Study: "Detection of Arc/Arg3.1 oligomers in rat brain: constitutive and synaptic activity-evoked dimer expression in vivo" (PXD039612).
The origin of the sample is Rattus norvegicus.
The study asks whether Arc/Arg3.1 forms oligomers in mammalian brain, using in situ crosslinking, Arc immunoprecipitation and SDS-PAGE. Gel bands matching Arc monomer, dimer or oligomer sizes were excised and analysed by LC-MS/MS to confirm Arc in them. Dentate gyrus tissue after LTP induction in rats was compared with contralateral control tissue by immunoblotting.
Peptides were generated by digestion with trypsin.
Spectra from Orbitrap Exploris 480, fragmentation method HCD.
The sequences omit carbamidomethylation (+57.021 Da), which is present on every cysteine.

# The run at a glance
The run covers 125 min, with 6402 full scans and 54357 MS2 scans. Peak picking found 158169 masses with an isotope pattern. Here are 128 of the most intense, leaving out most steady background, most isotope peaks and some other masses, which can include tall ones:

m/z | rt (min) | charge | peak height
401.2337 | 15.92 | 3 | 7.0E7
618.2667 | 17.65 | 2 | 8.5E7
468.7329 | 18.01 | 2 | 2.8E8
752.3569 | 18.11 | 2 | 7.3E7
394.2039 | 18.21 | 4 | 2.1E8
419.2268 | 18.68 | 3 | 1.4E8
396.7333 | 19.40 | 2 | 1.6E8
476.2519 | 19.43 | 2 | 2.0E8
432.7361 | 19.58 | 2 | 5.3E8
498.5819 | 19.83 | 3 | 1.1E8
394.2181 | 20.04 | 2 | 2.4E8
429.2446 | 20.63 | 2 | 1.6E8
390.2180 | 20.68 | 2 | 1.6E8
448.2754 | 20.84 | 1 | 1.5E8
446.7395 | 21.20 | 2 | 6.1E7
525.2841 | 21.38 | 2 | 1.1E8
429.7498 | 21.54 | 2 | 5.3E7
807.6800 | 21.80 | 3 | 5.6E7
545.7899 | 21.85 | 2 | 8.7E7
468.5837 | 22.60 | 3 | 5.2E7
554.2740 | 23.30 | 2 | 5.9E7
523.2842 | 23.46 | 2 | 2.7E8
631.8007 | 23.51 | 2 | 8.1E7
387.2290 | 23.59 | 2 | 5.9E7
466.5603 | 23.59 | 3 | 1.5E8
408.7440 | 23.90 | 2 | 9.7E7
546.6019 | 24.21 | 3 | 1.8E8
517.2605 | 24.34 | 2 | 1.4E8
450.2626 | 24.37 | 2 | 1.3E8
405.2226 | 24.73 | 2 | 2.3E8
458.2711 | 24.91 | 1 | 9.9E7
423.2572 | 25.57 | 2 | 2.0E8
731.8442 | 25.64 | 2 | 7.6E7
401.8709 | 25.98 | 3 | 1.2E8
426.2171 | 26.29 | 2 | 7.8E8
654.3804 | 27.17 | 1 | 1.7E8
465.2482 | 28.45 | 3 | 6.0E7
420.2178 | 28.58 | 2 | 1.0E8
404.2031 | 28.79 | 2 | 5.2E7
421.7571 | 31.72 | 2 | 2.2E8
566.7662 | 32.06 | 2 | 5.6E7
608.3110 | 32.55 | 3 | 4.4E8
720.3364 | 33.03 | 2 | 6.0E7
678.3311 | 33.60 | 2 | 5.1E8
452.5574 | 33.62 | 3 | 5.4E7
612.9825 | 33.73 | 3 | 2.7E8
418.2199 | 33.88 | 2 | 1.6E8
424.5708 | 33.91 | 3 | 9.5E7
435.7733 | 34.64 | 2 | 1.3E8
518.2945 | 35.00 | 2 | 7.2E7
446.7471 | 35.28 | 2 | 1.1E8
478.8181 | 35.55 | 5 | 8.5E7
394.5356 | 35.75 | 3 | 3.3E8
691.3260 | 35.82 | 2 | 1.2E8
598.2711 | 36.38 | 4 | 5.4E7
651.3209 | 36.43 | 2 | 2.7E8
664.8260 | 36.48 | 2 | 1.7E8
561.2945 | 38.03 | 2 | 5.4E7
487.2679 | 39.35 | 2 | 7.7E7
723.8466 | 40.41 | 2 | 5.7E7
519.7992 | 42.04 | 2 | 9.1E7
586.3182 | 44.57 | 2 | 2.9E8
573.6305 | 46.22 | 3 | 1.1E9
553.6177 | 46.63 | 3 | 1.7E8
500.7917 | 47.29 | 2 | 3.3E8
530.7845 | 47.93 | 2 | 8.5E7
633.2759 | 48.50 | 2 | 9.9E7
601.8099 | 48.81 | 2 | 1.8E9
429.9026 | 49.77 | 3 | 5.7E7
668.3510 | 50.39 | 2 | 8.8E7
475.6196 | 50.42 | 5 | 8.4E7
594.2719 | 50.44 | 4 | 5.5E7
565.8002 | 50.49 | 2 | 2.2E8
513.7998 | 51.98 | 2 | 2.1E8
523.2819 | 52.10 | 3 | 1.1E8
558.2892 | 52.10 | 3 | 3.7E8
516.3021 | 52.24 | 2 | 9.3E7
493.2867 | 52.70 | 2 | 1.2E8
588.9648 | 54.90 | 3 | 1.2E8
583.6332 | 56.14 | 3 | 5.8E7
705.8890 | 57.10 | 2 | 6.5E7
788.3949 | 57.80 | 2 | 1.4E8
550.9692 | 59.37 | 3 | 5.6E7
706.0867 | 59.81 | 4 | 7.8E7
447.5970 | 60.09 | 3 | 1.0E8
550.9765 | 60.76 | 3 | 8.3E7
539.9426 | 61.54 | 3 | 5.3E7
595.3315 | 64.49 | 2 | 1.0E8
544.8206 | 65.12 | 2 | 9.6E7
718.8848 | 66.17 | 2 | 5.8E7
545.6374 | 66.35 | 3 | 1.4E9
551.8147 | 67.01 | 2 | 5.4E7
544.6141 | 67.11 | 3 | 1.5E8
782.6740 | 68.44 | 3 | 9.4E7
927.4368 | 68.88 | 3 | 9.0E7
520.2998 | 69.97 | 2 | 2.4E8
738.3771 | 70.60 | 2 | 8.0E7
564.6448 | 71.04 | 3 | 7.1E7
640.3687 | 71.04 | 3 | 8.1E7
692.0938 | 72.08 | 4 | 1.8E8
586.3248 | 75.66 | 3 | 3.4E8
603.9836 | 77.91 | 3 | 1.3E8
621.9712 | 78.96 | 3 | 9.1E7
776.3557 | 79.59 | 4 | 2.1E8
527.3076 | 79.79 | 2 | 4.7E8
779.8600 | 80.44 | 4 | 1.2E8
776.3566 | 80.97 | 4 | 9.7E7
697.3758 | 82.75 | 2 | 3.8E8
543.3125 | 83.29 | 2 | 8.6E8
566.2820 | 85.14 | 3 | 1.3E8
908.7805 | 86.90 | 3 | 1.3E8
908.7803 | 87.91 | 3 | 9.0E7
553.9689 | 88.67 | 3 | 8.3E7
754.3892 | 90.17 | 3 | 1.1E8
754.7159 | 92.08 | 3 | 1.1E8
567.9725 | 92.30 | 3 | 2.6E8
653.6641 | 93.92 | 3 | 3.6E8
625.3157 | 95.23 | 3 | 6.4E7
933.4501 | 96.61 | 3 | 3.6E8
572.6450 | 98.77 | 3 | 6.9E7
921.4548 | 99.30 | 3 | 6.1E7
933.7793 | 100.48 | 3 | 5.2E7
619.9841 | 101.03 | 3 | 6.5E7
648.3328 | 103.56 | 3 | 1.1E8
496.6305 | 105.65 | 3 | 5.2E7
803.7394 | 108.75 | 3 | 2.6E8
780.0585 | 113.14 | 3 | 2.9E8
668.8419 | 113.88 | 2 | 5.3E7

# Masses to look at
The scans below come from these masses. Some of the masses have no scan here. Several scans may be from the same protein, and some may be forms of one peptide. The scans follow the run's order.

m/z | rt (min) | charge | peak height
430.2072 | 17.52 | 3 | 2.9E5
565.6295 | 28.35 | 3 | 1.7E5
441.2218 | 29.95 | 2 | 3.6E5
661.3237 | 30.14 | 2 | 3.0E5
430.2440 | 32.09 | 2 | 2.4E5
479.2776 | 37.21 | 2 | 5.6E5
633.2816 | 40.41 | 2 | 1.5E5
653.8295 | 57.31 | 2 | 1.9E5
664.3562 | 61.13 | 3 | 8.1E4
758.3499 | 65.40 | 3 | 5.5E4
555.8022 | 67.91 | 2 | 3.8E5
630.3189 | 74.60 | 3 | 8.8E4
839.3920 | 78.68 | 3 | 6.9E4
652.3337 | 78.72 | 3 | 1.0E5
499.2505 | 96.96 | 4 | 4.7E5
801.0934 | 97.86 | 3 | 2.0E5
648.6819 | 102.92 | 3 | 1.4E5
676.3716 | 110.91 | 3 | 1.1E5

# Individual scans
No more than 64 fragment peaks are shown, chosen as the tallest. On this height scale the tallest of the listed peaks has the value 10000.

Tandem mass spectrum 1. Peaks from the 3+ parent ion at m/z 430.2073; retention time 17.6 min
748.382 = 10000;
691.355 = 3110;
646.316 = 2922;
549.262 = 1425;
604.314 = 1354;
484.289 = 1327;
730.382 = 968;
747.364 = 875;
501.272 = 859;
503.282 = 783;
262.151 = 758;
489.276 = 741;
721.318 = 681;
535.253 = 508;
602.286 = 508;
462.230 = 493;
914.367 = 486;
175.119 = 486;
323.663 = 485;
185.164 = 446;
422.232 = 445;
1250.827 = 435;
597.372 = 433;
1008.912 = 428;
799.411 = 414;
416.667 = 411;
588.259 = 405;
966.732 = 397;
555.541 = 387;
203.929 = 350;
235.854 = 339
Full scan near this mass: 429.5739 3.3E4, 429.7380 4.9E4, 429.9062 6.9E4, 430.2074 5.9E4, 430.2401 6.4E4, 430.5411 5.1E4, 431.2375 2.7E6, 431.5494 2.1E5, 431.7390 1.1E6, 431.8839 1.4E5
Suggested sequence: no reliable match

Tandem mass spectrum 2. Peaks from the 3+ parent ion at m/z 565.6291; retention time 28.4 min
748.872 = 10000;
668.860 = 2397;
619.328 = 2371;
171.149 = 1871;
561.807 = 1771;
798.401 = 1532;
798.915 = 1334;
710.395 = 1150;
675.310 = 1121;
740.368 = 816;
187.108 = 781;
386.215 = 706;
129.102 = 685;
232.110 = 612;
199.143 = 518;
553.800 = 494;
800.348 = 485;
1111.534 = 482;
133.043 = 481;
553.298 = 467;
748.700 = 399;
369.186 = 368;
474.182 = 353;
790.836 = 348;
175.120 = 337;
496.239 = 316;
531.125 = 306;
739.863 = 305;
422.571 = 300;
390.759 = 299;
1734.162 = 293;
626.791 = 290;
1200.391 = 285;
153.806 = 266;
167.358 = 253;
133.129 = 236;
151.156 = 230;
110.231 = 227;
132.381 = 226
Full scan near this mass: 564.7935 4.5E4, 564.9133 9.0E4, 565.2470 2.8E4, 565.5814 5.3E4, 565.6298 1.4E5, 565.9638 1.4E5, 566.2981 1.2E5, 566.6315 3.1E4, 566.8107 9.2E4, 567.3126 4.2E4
Suggested sequence: VVCVDQQRPNIPNR, probability 0.99
Annotated peaks: Imm-C(cam) (133.043) | a2 (171.149) | y1 (175.120) | b2 (199.143) | y3-NH3 (369.186) | y3 (386.215) | y9-NH3++ (553.298) | y9-NH3++ iso1 (553.800) | y9++ (561.807) | y10++ (619.328) | y11++ (668.860) | y6 (710.395) | y12-H2O++ (739.863) | y12-NH3++ (740.368) | y12++ (748.872) | y13++ (798.401)

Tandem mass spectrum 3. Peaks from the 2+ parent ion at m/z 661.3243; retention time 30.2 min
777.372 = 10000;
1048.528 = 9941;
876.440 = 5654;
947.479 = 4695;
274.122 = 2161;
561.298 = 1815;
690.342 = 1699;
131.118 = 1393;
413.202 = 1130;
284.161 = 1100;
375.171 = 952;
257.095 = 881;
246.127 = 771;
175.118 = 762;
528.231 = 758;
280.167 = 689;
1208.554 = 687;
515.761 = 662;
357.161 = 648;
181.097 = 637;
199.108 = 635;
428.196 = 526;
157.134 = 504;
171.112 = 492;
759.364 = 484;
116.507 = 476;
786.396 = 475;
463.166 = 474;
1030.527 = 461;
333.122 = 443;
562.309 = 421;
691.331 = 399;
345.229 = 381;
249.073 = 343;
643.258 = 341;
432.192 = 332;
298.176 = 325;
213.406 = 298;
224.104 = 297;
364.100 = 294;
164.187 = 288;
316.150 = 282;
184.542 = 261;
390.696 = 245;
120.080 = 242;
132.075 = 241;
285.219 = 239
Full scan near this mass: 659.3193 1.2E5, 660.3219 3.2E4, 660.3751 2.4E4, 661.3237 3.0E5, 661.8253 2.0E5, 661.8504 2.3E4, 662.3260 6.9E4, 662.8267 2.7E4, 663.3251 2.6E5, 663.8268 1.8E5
Suggested sequence: LCTAVSESEVAR, probability 0.99
Annotated peaks: internal-AV (171.112) | y1 (175.118) | a2 (246.127) | b2 (274.122) | internal-VSE (316.150) | internal-CTA (333.122) | b3-H2O (357.161) | b3 (375.171) | b4-H2O (428.196) | internal-CTAV (432.192) | y10-H2O++ (515.761) | y5 (561.298) | y6 (690.342) | y7-H2O (759.364) | y7 (777.372) | y8 (876.440) | y9 (947.479) | y10 (1048.528) | y11 (1208.554)

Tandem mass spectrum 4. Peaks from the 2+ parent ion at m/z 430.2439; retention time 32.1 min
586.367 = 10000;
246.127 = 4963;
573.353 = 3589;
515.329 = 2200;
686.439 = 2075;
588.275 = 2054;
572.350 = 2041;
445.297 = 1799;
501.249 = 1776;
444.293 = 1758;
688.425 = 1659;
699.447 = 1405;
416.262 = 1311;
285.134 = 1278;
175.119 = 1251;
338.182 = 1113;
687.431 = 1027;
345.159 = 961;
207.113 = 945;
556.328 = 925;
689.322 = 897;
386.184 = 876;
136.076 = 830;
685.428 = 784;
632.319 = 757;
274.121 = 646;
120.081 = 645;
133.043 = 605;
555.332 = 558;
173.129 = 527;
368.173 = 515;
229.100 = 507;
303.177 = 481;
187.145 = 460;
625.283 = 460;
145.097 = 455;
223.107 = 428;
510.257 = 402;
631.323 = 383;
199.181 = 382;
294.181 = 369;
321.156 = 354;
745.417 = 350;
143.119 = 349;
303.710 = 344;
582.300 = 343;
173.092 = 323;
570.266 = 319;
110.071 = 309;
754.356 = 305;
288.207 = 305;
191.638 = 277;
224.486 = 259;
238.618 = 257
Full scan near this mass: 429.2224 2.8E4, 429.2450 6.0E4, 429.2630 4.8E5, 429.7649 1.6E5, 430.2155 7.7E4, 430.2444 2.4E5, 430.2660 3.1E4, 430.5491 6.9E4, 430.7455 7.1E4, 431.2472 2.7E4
Suggested sequence: CLAVLQR, probability 0.99
Annotated peaks: a1 (133.043) | y1 (175.119) | a2 (246.127) | b2 (274.121) | y2 (303.177) | b3 (345.159) | y3 (416.262) | y4 (515.329) | y5 (586.367) | y6 (699.447)
Probable co-eluting peptide: FHTITTSYYR/3 at m/z 430.22, with b2 (285.134) | y2 (338.182) | b3 (386.184) | y3 (501.249) | y4 (588.275) | y5 (689.322)

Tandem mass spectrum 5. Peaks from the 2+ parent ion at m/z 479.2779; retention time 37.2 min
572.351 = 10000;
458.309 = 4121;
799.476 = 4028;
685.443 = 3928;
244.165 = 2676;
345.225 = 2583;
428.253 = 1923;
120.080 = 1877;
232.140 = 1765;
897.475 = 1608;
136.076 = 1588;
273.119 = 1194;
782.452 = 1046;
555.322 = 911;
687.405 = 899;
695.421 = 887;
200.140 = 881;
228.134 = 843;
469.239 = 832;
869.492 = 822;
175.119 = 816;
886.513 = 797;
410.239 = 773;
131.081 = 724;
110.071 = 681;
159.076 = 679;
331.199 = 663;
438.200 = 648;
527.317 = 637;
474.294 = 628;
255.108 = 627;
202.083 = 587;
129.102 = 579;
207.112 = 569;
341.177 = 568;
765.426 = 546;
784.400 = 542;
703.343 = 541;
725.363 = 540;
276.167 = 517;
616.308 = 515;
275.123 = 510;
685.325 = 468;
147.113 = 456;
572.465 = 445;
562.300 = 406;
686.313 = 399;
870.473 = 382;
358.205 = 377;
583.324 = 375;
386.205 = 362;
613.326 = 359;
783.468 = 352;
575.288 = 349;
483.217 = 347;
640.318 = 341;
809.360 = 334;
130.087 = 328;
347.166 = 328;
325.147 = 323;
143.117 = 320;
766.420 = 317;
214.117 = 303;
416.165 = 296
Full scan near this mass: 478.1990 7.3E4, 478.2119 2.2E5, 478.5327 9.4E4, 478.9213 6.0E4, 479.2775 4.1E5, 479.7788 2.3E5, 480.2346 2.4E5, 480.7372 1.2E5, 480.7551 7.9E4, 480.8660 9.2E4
Suggested sequence: ASNLNLIGR, probability 0.99
Annotated peaks: a2 (131.081) | b2 (159.076) | y1 (175.119) | internal-NL-CO (200.140) | internal-SN (202.083) | internal-NL (228.134) | y2 (232.140) | b3-H2O (255.108) | b3 (273.119) | y3 (345.225) | b4 (386.205) | y4 (458.309) | b5-NH3 (483.217) | y5-NH3 (555.322) | y5 (572.351) | b6 (613.326) | y6 (685.443) | b8-H2O (765.426) | y7-NH3 (782.452) | y7 (799.476) | y8-NH3 (869.492) | y8 (886.513)

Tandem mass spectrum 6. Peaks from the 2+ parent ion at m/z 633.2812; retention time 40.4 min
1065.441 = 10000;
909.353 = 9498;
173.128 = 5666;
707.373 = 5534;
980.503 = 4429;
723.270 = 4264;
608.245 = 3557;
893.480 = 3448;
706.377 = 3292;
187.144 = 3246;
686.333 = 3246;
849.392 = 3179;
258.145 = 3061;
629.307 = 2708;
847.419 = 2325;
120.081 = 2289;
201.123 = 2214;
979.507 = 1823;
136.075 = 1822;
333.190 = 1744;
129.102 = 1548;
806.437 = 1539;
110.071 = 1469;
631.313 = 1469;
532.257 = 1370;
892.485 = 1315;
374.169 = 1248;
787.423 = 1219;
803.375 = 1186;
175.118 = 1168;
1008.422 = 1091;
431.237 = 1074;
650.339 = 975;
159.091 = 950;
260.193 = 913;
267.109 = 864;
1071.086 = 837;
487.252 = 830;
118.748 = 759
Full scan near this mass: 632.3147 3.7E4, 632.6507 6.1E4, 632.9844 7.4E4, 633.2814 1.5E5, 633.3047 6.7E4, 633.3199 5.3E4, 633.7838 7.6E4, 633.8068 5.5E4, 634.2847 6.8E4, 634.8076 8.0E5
Suggested sequence: TVGVWDCDTGR, probability 0.99
Annotated peaks: Imm-W (159.091) | a2 (173.128) | y1 (175.118) | b2 (201.123) | b3 (258.145) | y3 (333.190) | y5 (608.245) | y6 (723.270) | y7 (909.353) | y8 (1008.422) | y9 (1065.441)

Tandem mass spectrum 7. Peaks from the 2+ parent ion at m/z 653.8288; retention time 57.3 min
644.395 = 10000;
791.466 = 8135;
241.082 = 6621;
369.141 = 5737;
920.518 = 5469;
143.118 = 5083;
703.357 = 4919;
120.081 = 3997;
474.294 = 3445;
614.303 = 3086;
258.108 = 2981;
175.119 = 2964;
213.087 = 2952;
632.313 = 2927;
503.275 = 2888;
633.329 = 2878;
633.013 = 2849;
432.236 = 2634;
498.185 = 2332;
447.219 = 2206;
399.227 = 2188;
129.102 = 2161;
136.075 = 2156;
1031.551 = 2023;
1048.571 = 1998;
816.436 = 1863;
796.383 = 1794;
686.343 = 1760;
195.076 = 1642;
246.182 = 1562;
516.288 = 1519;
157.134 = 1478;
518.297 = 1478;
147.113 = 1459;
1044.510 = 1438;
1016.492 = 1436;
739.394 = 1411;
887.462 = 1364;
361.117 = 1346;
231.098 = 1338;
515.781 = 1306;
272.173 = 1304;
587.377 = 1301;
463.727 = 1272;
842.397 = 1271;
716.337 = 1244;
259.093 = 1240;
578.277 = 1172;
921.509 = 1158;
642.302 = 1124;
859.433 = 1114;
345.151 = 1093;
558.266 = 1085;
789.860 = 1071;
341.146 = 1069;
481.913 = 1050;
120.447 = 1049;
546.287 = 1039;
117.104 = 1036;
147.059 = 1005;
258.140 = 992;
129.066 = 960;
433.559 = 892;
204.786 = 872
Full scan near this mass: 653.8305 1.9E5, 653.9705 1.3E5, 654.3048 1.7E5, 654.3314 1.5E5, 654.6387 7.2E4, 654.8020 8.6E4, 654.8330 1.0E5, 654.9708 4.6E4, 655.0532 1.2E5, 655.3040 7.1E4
Suggested sequence: EEQEFGIEVVK, probability 0.99
Annotated peaks: Imm-F (120.081) | y1-H2O (129.102) | y1 (147.113) | a2 (231.098) | b2-H2O (241.082) | y2 (246.182) | internal-EQ (258.108) | b2 (259.093) | b3-H2O (369.141) | internal-GIEV (399.227) | y4 (474.294) | b4-H2O (498.185) | y9-H2O++ (515.781) | y5 (587.377) | y6 (644.395) | y7 (791.466) | y8 (920.518) | y9-NH3 (1031.551) | y9 (1048.571)

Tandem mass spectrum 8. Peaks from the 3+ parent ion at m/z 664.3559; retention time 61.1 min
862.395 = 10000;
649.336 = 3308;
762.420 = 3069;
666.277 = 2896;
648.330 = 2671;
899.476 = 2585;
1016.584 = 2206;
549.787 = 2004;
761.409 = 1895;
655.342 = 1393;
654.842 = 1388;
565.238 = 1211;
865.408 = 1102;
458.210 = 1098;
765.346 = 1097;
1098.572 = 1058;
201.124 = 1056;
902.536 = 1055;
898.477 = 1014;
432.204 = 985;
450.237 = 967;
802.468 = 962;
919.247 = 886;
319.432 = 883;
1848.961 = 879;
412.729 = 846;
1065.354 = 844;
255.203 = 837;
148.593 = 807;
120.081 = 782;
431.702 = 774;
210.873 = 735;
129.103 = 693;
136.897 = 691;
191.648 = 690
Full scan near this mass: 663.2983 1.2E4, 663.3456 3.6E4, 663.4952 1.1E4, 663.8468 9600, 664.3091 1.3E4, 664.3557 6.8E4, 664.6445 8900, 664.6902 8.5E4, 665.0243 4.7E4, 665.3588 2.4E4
Suggested sequence: LTKPTLFTNIPVTCEEK, probability 0.90
Annotated peaks: Imm-F (120.081) | y1-H2O (129.103) | y7++ (431.702) | internal-PVTC (458.210) | y4 (565.238) | y5 (666.277) | y6 (765.346) | y7 (862.395) | b8 (902.536) | b9 (1016.584)

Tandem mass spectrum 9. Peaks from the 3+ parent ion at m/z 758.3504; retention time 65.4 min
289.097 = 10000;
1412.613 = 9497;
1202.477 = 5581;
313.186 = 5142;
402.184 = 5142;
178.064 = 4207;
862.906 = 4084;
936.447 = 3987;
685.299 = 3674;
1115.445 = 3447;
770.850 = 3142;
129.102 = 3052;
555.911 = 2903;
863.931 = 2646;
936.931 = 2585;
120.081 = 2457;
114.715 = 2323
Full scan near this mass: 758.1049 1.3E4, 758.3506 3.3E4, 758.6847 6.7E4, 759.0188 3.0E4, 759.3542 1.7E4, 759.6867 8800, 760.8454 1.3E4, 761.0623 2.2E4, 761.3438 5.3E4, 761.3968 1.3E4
Suggested sequence: CQIFPSKPISWEDQYSCK, probability 0.90
Annotated peaks: Imm-F (120.081) | y1-H2O (129.102) | b2 (289.097) | internal-PSK (313.186) | b3 (402.184) | y5 (685.299) | y12++ (770.850) | y14++ (862.906) | y15++ (936.447) | y8 (1115.445) | y9 (1202.477) | y11 (1412.613)

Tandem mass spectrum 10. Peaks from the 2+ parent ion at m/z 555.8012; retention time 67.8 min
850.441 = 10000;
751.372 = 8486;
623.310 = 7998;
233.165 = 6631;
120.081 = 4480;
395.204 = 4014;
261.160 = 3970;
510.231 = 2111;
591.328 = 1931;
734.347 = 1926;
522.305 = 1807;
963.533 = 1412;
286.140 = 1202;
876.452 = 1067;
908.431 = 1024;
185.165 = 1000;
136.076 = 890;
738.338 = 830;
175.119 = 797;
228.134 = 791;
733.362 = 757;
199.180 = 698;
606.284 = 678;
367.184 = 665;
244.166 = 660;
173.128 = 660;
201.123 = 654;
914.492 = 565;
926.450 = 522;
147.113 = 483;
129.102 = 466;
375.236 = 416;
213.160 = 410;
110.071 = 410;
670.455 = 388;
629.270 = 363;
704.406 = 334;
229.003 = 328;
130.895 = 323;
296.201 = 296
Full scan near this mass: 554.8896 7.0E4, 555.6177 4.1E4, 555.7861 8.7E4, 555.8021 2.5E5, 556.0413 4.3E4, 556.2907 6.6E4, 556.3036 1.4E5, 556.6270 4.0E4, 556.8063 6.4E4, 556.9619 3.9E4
Suggested sequence: FLVQLDGYR, probability 0.99
Annotated peaks: Imm-F (120.081) | Imm-Y (136.076) | y1 (175.119) | internal-LV-CO (185.165) | internal-LV (213.160) | internal-VQ (228.134) | a2 (233.165) | b2 (261.160) | internal-LDG (286.140) | y6-H2O++ (367.184) | y3 (395.204) | y4 (510.231) | y5-NH3 (606.284) | y5 (623.310) | y6-H2O (733.362) | y6-NH3 (734.347) | y6 (751.372) | y7 (850.441) | y8 (963.533)

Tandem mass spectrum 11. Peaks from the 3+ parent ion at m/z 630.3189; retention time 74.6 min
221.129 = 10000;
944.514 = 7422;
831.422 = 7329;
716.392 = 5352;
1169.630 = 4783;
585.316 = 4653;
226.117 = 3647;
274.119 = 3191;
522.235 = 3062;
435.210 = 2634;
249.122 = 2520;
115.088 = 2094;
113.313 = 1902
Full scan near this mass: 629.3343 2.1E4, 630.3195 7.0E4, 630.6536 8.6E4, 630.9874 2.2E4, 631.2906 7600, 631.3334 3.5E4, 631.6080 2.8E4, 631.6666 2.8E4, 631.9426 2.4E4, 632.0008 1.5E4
Suggested sequence: TFWSPTPQLDAQQEIK, probability 0.90
Annotated peaks: a2 (221.129) | b2 (249.122) | internal-WS (274.119) | b3 (435.210) | b4 (522.235) | y10++ (585.316) | y6 (716.392) | y7 (831.422) | y8 (944.514) | y10 (1169.630)

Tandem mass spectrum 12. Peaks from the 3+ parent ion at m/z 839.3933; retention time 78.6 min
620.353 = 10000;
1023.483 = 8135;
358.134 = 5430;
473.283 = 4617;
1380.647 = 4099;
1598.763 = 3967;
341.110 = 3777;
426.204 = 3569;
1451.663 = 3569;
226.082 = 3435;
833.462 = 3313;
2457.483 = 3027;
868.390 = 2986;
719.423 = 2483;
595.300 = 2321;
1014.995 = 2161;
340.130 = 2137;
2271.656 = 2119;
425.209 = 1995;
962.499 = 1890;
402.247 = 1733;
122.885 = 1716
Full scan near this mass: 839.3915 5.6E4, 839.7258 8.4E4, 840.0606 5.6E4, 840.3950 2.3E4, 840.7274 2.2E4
Suggested sequence: not identified

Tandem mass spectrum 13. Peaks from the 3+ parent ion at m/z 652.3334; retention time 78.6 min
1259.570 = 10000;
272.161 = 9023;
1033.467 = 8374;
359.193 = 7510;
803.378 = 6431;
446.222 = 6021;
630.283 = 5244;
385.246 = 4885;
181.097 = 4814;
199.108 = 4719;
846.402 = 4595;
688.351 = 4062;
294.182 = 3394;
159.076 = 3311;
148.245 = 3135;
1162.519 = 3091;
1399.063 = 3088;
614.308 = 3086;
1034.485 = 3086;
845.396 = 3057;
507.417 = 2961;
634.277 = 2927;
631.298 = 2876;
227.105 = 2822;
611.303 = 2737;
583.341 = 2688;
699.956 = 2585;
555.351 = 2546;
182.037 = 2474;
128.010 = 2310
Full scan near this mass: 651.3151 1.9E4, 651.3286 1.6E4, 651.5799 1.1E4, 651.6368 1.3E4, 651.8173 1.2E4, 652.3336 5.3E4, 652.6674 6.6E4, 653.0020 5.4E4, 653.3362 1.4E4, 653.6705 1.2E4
Suggested sequence: SALLPTIPETEDEISPDK, probability 0.99
Annotated peaks: b2 (159.076) | internal-PT-H2O (181.097) | internal-PT (199.108) | b3 (272.161) | y3 (359.193) | b4 (385.246) | y4 (446.222) | a6 (555.351) | b6 (583.341) | y11++ (630.283) | y6 (688.351) | y7 (803.378) | y9 (1033.467) | y10 (1162.519) | y11 (1259.570)

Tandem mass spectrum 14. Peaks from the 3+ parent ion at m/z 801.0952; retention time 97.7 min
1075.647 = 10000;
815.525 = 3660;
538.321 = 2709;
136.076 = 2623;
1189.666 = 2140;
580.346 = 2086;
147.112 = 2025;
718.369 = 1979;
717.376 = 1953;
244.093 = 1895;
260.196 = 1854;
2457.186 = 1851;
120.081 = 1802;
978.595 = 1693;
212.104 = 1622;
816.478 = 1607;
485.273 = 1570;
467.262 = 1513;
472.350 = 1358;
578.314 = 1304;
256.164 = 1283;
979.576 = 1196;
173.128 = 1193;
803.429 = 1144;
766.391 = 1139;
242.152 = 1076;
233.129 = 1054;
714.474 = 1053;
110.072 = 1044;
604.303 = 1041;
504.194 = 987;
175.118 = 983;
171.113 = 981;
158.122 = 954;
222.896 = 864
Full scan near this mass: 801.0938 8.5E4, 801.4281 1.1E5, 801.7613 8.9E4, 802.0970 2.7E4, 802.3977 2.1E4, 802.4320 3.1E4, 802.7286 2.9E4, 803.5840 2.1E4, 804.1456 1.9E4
Suggested sequence: AALQTIGEDQGQNPYTELLVLK, probability 0.90
Annotated peaks: Imm-Y (136.076) | y1 (147.112) | internal-IG (171.113) | internal-NP (212.104) | internal-LQ (242.152) | internal-DQ (244.093) | b3 (256.164) | y2 (260.196) | b5-H2O (467.262) | y4 (472.350) | b5 (485.273) | y9++ (538.321) | b6-H2O (580.346) | y6 (714.474) | internal-PYTELL (717.376) | y7 (815.525) | y8 (978.595) | y9 (1075.647) | y10 (1189.666)

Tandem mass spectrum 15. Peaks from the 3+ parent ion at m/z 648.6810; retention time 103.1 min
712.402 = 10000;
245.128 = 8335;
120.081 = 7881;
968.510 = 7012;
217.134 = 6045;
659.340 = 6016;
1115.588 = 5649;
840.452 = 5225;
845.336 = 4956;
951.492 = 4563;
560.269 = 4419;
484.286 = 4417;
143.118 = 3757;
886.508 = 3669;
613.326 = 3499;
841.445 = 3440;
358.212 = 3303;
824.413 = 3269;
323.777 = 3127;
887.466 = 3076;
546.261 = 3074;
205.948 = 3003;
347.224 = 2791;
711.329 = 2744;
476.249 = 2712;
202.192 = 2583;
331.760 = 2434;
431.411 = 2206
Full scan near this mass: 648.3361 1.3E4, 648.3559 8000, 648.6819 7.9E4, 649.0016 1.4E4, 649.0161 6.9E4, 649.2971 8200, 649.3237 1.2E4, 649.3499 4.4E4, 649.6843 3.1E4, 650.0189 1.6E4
Suggested sequence: AVPFISDVFQQVEHISK, probability 0.99
Annotated peaks: Imm-F (120.081) | a2 (143.118) | internal-PF-CO (217.134) | internal-PF (245.128) | y3 (347.224) | internal-PFI (358.212) | y8-NH3++ (476.249) | y4 (484.286) | internal-PFISD (560.269) | y5 (613.326) | internal-PFISDV (659.340) | y6 (712.402) | y7 (840.452) | y15++ (887.466) | y8-NH3 (951.492) | y8 (968.510) | y9 (1115.588)

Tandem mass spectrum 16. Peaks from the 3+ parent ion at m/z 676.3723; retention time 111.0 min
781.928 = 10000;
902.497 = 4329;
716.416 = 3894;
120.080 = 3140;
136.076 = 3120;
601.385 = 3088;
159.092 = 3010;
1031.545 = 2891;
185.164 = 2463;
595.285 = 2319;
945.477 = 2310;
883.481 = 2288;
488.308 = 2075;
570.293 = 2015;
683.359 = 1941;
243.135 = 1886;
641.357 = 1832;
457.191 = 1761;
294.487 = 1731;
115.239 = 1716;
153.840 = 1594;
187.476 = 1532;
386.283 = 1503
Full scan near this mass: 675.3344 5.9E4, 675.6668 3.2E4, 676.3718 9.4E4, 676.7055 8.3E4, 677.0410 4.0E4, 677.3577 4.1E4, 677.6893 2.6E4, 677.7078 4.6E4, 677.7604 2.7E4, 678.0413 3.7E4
Suggested sequence: LVTPTEELLEWDIIEVK, probability 0.90
Annotated peaks: Imm-W (159.092) | a2 (185.164) | internal-EL (243.135) | internal-PTEE (457.191) | y4 (488.308) | y5 (601.385) | b6 (641.357) | internal-PTEELL (683.359) | y6 (716.416) | b8 (883.481) | y7 (902.497) | y8 (1031.545)

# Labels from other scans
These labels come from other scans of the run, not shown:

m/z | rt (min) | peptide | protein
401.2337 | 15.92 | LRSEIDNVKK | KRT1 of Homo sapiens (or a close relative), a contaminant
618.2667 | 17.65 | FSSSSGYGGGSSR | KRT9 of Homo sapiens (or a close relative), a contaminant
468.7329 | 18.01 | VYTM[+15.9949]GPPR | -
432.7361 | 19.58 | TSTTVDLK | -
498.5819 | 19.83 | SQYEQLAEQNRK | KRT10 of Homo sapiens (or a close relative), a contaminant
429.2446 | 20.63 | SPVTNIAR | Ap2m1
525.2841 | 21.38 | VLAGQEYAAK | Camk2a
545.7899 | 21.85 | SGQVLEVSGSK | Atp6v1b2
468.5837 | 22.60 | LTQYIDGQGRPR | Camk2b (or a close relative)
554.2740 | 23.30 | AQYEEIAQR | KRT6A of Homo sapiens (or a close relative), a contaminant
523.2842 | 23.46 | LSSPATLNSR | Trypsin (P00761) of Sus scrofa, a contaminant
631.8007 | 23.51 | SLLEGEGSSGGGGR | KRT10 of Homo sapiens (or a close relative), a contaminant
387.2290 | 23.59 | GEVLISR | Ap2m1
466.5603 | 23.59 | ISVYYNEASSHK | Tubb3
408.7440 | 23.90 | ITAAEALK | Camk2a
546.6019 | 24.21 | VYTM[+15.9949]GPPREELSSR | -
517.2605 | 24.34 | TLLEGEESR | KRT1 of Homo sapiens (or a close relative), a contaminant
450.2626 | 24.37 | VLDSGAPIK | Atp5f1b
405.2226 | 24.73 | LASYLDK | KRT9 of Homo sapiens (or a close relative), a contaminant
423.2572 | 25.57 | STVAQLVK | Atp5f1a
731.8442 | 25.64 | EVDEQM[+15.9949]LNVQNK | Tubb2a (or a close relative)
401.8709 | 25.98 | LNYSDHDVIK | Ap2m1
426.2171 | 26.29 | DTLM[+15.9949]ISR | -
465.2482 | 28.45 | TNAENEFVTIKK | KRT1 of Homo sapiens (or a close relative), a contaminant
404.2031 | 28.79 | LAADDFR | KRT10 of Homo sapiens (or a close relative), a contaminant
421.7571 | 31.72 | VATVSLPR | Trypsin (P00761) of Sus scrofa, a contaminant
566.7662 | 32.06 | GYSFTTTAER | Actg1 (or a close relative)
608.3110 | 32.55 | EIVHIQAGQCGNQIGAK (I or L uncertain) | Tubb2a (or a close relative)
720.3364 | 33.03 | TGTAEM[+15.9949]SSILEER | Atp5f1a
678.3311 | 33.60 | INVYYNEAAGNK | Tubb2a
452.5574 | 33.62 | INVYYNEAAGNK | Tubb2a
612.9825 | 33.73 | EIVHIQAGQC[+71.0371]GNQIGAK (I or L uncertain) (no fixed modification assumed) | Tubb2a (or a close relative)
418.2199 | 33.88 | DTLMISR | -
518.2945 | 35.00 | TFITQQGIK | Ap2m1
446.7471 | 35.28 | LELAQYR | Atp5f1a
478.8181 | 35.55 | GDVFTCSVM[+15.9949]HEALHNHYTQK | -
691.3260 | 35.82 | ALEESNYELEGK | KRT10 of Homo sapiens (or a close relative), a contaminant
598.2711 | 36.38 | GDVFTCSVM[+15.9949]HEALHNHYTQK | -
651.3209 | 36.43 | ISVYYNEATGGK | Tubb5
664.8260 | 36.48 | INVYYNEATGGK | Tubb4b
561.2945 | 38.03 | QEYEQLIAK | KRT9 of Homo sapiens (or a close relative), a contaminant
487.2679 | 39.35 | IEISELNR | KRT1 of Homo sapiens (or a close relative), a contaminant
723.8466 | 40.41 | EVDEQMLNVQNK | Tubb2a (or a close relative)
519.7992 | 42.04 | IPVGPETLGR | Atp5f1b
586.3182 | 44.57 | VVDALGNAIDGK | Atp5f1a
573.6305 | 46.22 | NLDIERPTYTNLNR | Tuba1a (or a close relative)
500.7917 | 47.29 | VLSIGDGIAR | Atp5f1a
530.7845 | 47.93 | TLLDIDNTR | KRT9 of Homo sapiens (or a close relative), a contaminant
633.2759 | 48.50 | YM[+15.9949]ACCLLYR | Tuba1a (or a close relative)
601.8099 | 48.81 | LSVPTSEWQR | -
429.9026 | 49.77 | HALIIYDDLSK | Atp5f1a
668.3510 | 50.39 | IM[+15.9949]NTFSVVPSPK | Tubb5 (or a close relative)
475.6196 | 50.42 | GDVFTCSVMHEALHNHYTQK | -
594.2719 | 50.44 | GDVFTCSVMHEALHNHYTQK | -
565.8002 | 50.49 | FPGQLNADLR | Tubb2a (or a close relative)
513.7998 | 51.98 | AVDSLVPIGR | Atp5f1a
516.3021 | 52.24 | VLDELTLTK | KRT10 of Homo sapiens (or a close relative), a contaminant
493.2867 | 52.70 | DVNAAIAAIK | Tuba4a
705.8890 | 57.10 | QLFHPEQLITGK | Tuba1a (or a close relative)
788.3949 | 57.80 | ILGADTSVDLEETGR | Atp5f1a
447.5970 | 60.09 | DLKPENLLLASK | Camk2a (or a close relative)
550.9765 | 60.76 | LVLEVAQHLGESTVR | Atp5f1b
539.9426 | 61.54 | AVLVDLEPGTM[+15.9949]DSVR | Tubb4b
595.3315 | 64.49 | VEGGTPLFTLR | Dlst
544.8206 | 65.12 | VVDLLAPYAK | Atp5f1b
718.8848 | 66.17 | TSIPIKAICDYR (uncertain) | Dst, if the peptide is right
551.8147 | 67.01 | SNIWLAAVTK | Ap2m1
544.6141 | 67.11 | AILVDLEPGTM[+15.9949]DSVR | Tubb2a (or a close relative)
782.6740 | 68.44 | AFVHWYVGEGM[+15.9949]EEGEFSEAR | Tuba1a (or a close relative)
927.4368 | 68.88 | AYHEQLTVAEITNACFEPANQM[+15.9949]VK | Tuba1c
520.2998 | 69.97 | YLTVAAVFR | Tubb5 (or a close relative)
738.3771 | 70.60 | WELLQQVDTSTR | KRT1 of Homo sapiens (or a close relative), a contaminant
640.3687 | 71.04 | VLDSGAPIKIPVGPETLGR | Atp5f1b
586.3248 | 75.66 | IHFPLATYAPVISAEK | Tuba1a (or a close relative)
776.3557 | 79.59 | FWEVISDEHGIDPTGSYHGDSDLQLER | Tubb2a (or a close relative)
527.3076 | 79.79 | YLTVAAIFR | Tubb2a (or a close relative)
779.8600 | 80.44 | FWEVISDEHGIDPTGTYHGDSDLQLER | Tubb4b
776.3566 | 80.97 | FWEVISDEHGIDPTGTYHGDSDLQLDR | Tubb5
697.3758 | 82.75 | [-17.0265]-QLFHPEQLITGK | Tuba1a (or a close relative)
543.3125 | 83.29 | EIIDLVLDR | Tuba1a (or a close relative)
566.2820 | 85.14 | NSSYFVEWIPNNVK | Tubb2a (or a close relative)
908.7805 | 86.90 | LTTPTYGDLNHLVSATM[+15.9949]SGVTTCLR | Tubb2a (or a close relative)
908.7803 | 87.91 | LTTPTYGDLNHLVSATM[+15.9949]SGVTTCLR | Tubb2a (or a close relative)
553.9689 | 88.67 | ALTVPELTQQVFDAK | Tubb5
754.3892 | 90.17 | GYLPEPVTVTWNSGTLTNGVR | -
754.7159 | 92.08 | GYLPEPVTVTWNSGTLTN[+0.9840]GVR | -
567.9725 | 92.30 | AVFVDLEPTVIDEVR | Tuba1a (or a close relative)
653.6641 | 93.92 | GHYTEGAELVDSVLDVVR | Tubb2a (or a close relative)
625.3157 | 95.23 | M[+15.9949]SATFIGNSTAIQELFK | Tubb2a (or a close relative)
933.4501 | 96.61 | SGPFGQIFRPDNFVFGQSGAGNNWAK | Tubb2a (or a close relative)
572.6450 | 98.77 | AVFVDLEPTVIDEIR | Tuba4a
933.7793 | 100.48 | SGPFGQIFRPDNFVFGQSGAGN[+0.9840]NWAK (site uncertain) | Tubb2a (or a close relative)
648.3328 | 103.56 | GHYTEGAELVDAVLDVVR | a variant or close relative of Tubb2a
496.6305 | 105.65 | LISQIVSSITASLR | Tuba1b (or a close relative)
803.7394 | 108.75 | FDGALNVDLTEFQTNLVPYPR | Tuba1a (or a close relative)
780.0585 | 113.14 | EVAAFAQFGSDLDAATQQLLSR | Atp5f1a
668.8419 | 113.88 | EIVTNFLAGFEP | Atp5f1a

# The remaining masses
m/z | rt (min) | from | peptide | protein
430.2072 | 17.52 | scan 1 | unassigned | -
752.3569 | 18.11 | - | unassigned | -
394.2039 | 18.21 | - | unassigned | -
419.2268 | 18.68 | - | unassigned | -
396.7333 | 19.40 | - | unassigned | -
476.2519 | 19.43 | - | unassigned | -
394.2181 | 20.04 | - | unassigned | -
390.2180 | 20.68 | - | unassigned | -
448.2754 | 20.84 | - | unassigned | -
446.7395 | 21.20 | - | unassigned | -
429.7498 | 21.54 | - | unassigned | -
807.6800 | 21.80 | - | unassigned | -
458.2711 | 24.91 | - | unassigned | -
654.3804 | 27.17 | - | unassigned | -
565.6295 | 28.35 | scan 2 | VVCVDQQRPNIPNR | Acvr1
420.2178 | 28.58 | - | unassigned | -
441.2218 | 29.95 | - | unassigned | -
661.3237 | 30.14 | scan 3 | LCTAVSESEVAR | Pmpcb
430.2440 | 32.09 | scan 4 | CLAVLQR | Wdr41
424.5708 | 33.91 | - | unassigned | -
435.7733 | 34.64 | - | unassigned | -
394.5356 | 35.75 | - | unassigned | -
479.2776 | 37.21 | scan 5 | ASNLNLIGR | Crbn
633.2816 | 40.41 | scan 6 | TVGVWDCDTGR | Wdr41
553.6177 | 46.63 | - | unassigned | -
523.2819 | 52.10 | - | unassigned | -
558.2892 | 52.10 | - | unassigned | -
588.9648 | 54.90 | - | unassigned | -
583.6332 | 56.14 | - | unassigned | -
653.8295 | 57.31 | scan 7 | EEQEFGIEVVK | Crbn
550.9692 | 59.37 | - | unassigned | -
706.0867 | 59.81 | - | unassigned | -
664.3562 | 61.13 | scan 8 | LTKPTLFTNIPVTCEEK | Trappc13
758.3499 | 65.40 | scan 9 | CQIFPSKPISWEDQYSCK | Crbn
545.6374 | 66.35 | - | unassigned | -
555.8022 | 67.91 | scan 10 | FLVQLDGYR | Wdr41
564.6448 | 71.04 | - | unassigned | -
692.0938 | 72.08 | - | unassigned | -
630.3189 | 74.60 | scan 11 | TFWSPTPQLDAQQEIK | Wdr41
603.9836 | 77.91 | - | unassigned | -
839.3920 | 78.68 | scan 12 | unassigned | -
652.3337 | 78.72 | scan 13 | SALLPTIPETEDEISPDK | Crbn
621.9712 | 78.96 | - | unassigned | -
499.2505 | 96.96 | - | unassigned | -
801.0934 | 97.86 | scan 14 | AALQTIGEDQGQNPYTELLVLK | Wdr41
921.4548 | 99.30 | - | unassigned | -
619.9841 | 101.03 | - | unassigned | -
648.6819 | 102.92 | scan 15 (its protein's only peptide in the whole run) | AVPFISDVFQQVEHISK | Gfra1 (rests on one peptide)
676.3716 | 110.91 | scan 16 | LVTPTEELLEWDIIEVK | Wdr41

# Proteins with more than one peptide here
- Scans 4, 6, 10, 11, 14 and 16: 6 peptides of WD repeat-containing protein 41 (Wdr41, B2RYI7). These scans cover residues 19-40, 48-56, 114-124, 138-144, 200-216 and 261-276 of its 460 residues.
- Scans 5, 7, 9 and 13: 4 peptides of Protein cereblon (Crbn, Q56AP7). These scans cover residues 149-159, 208-225, 368-376 and 423-440 of its 445 residues.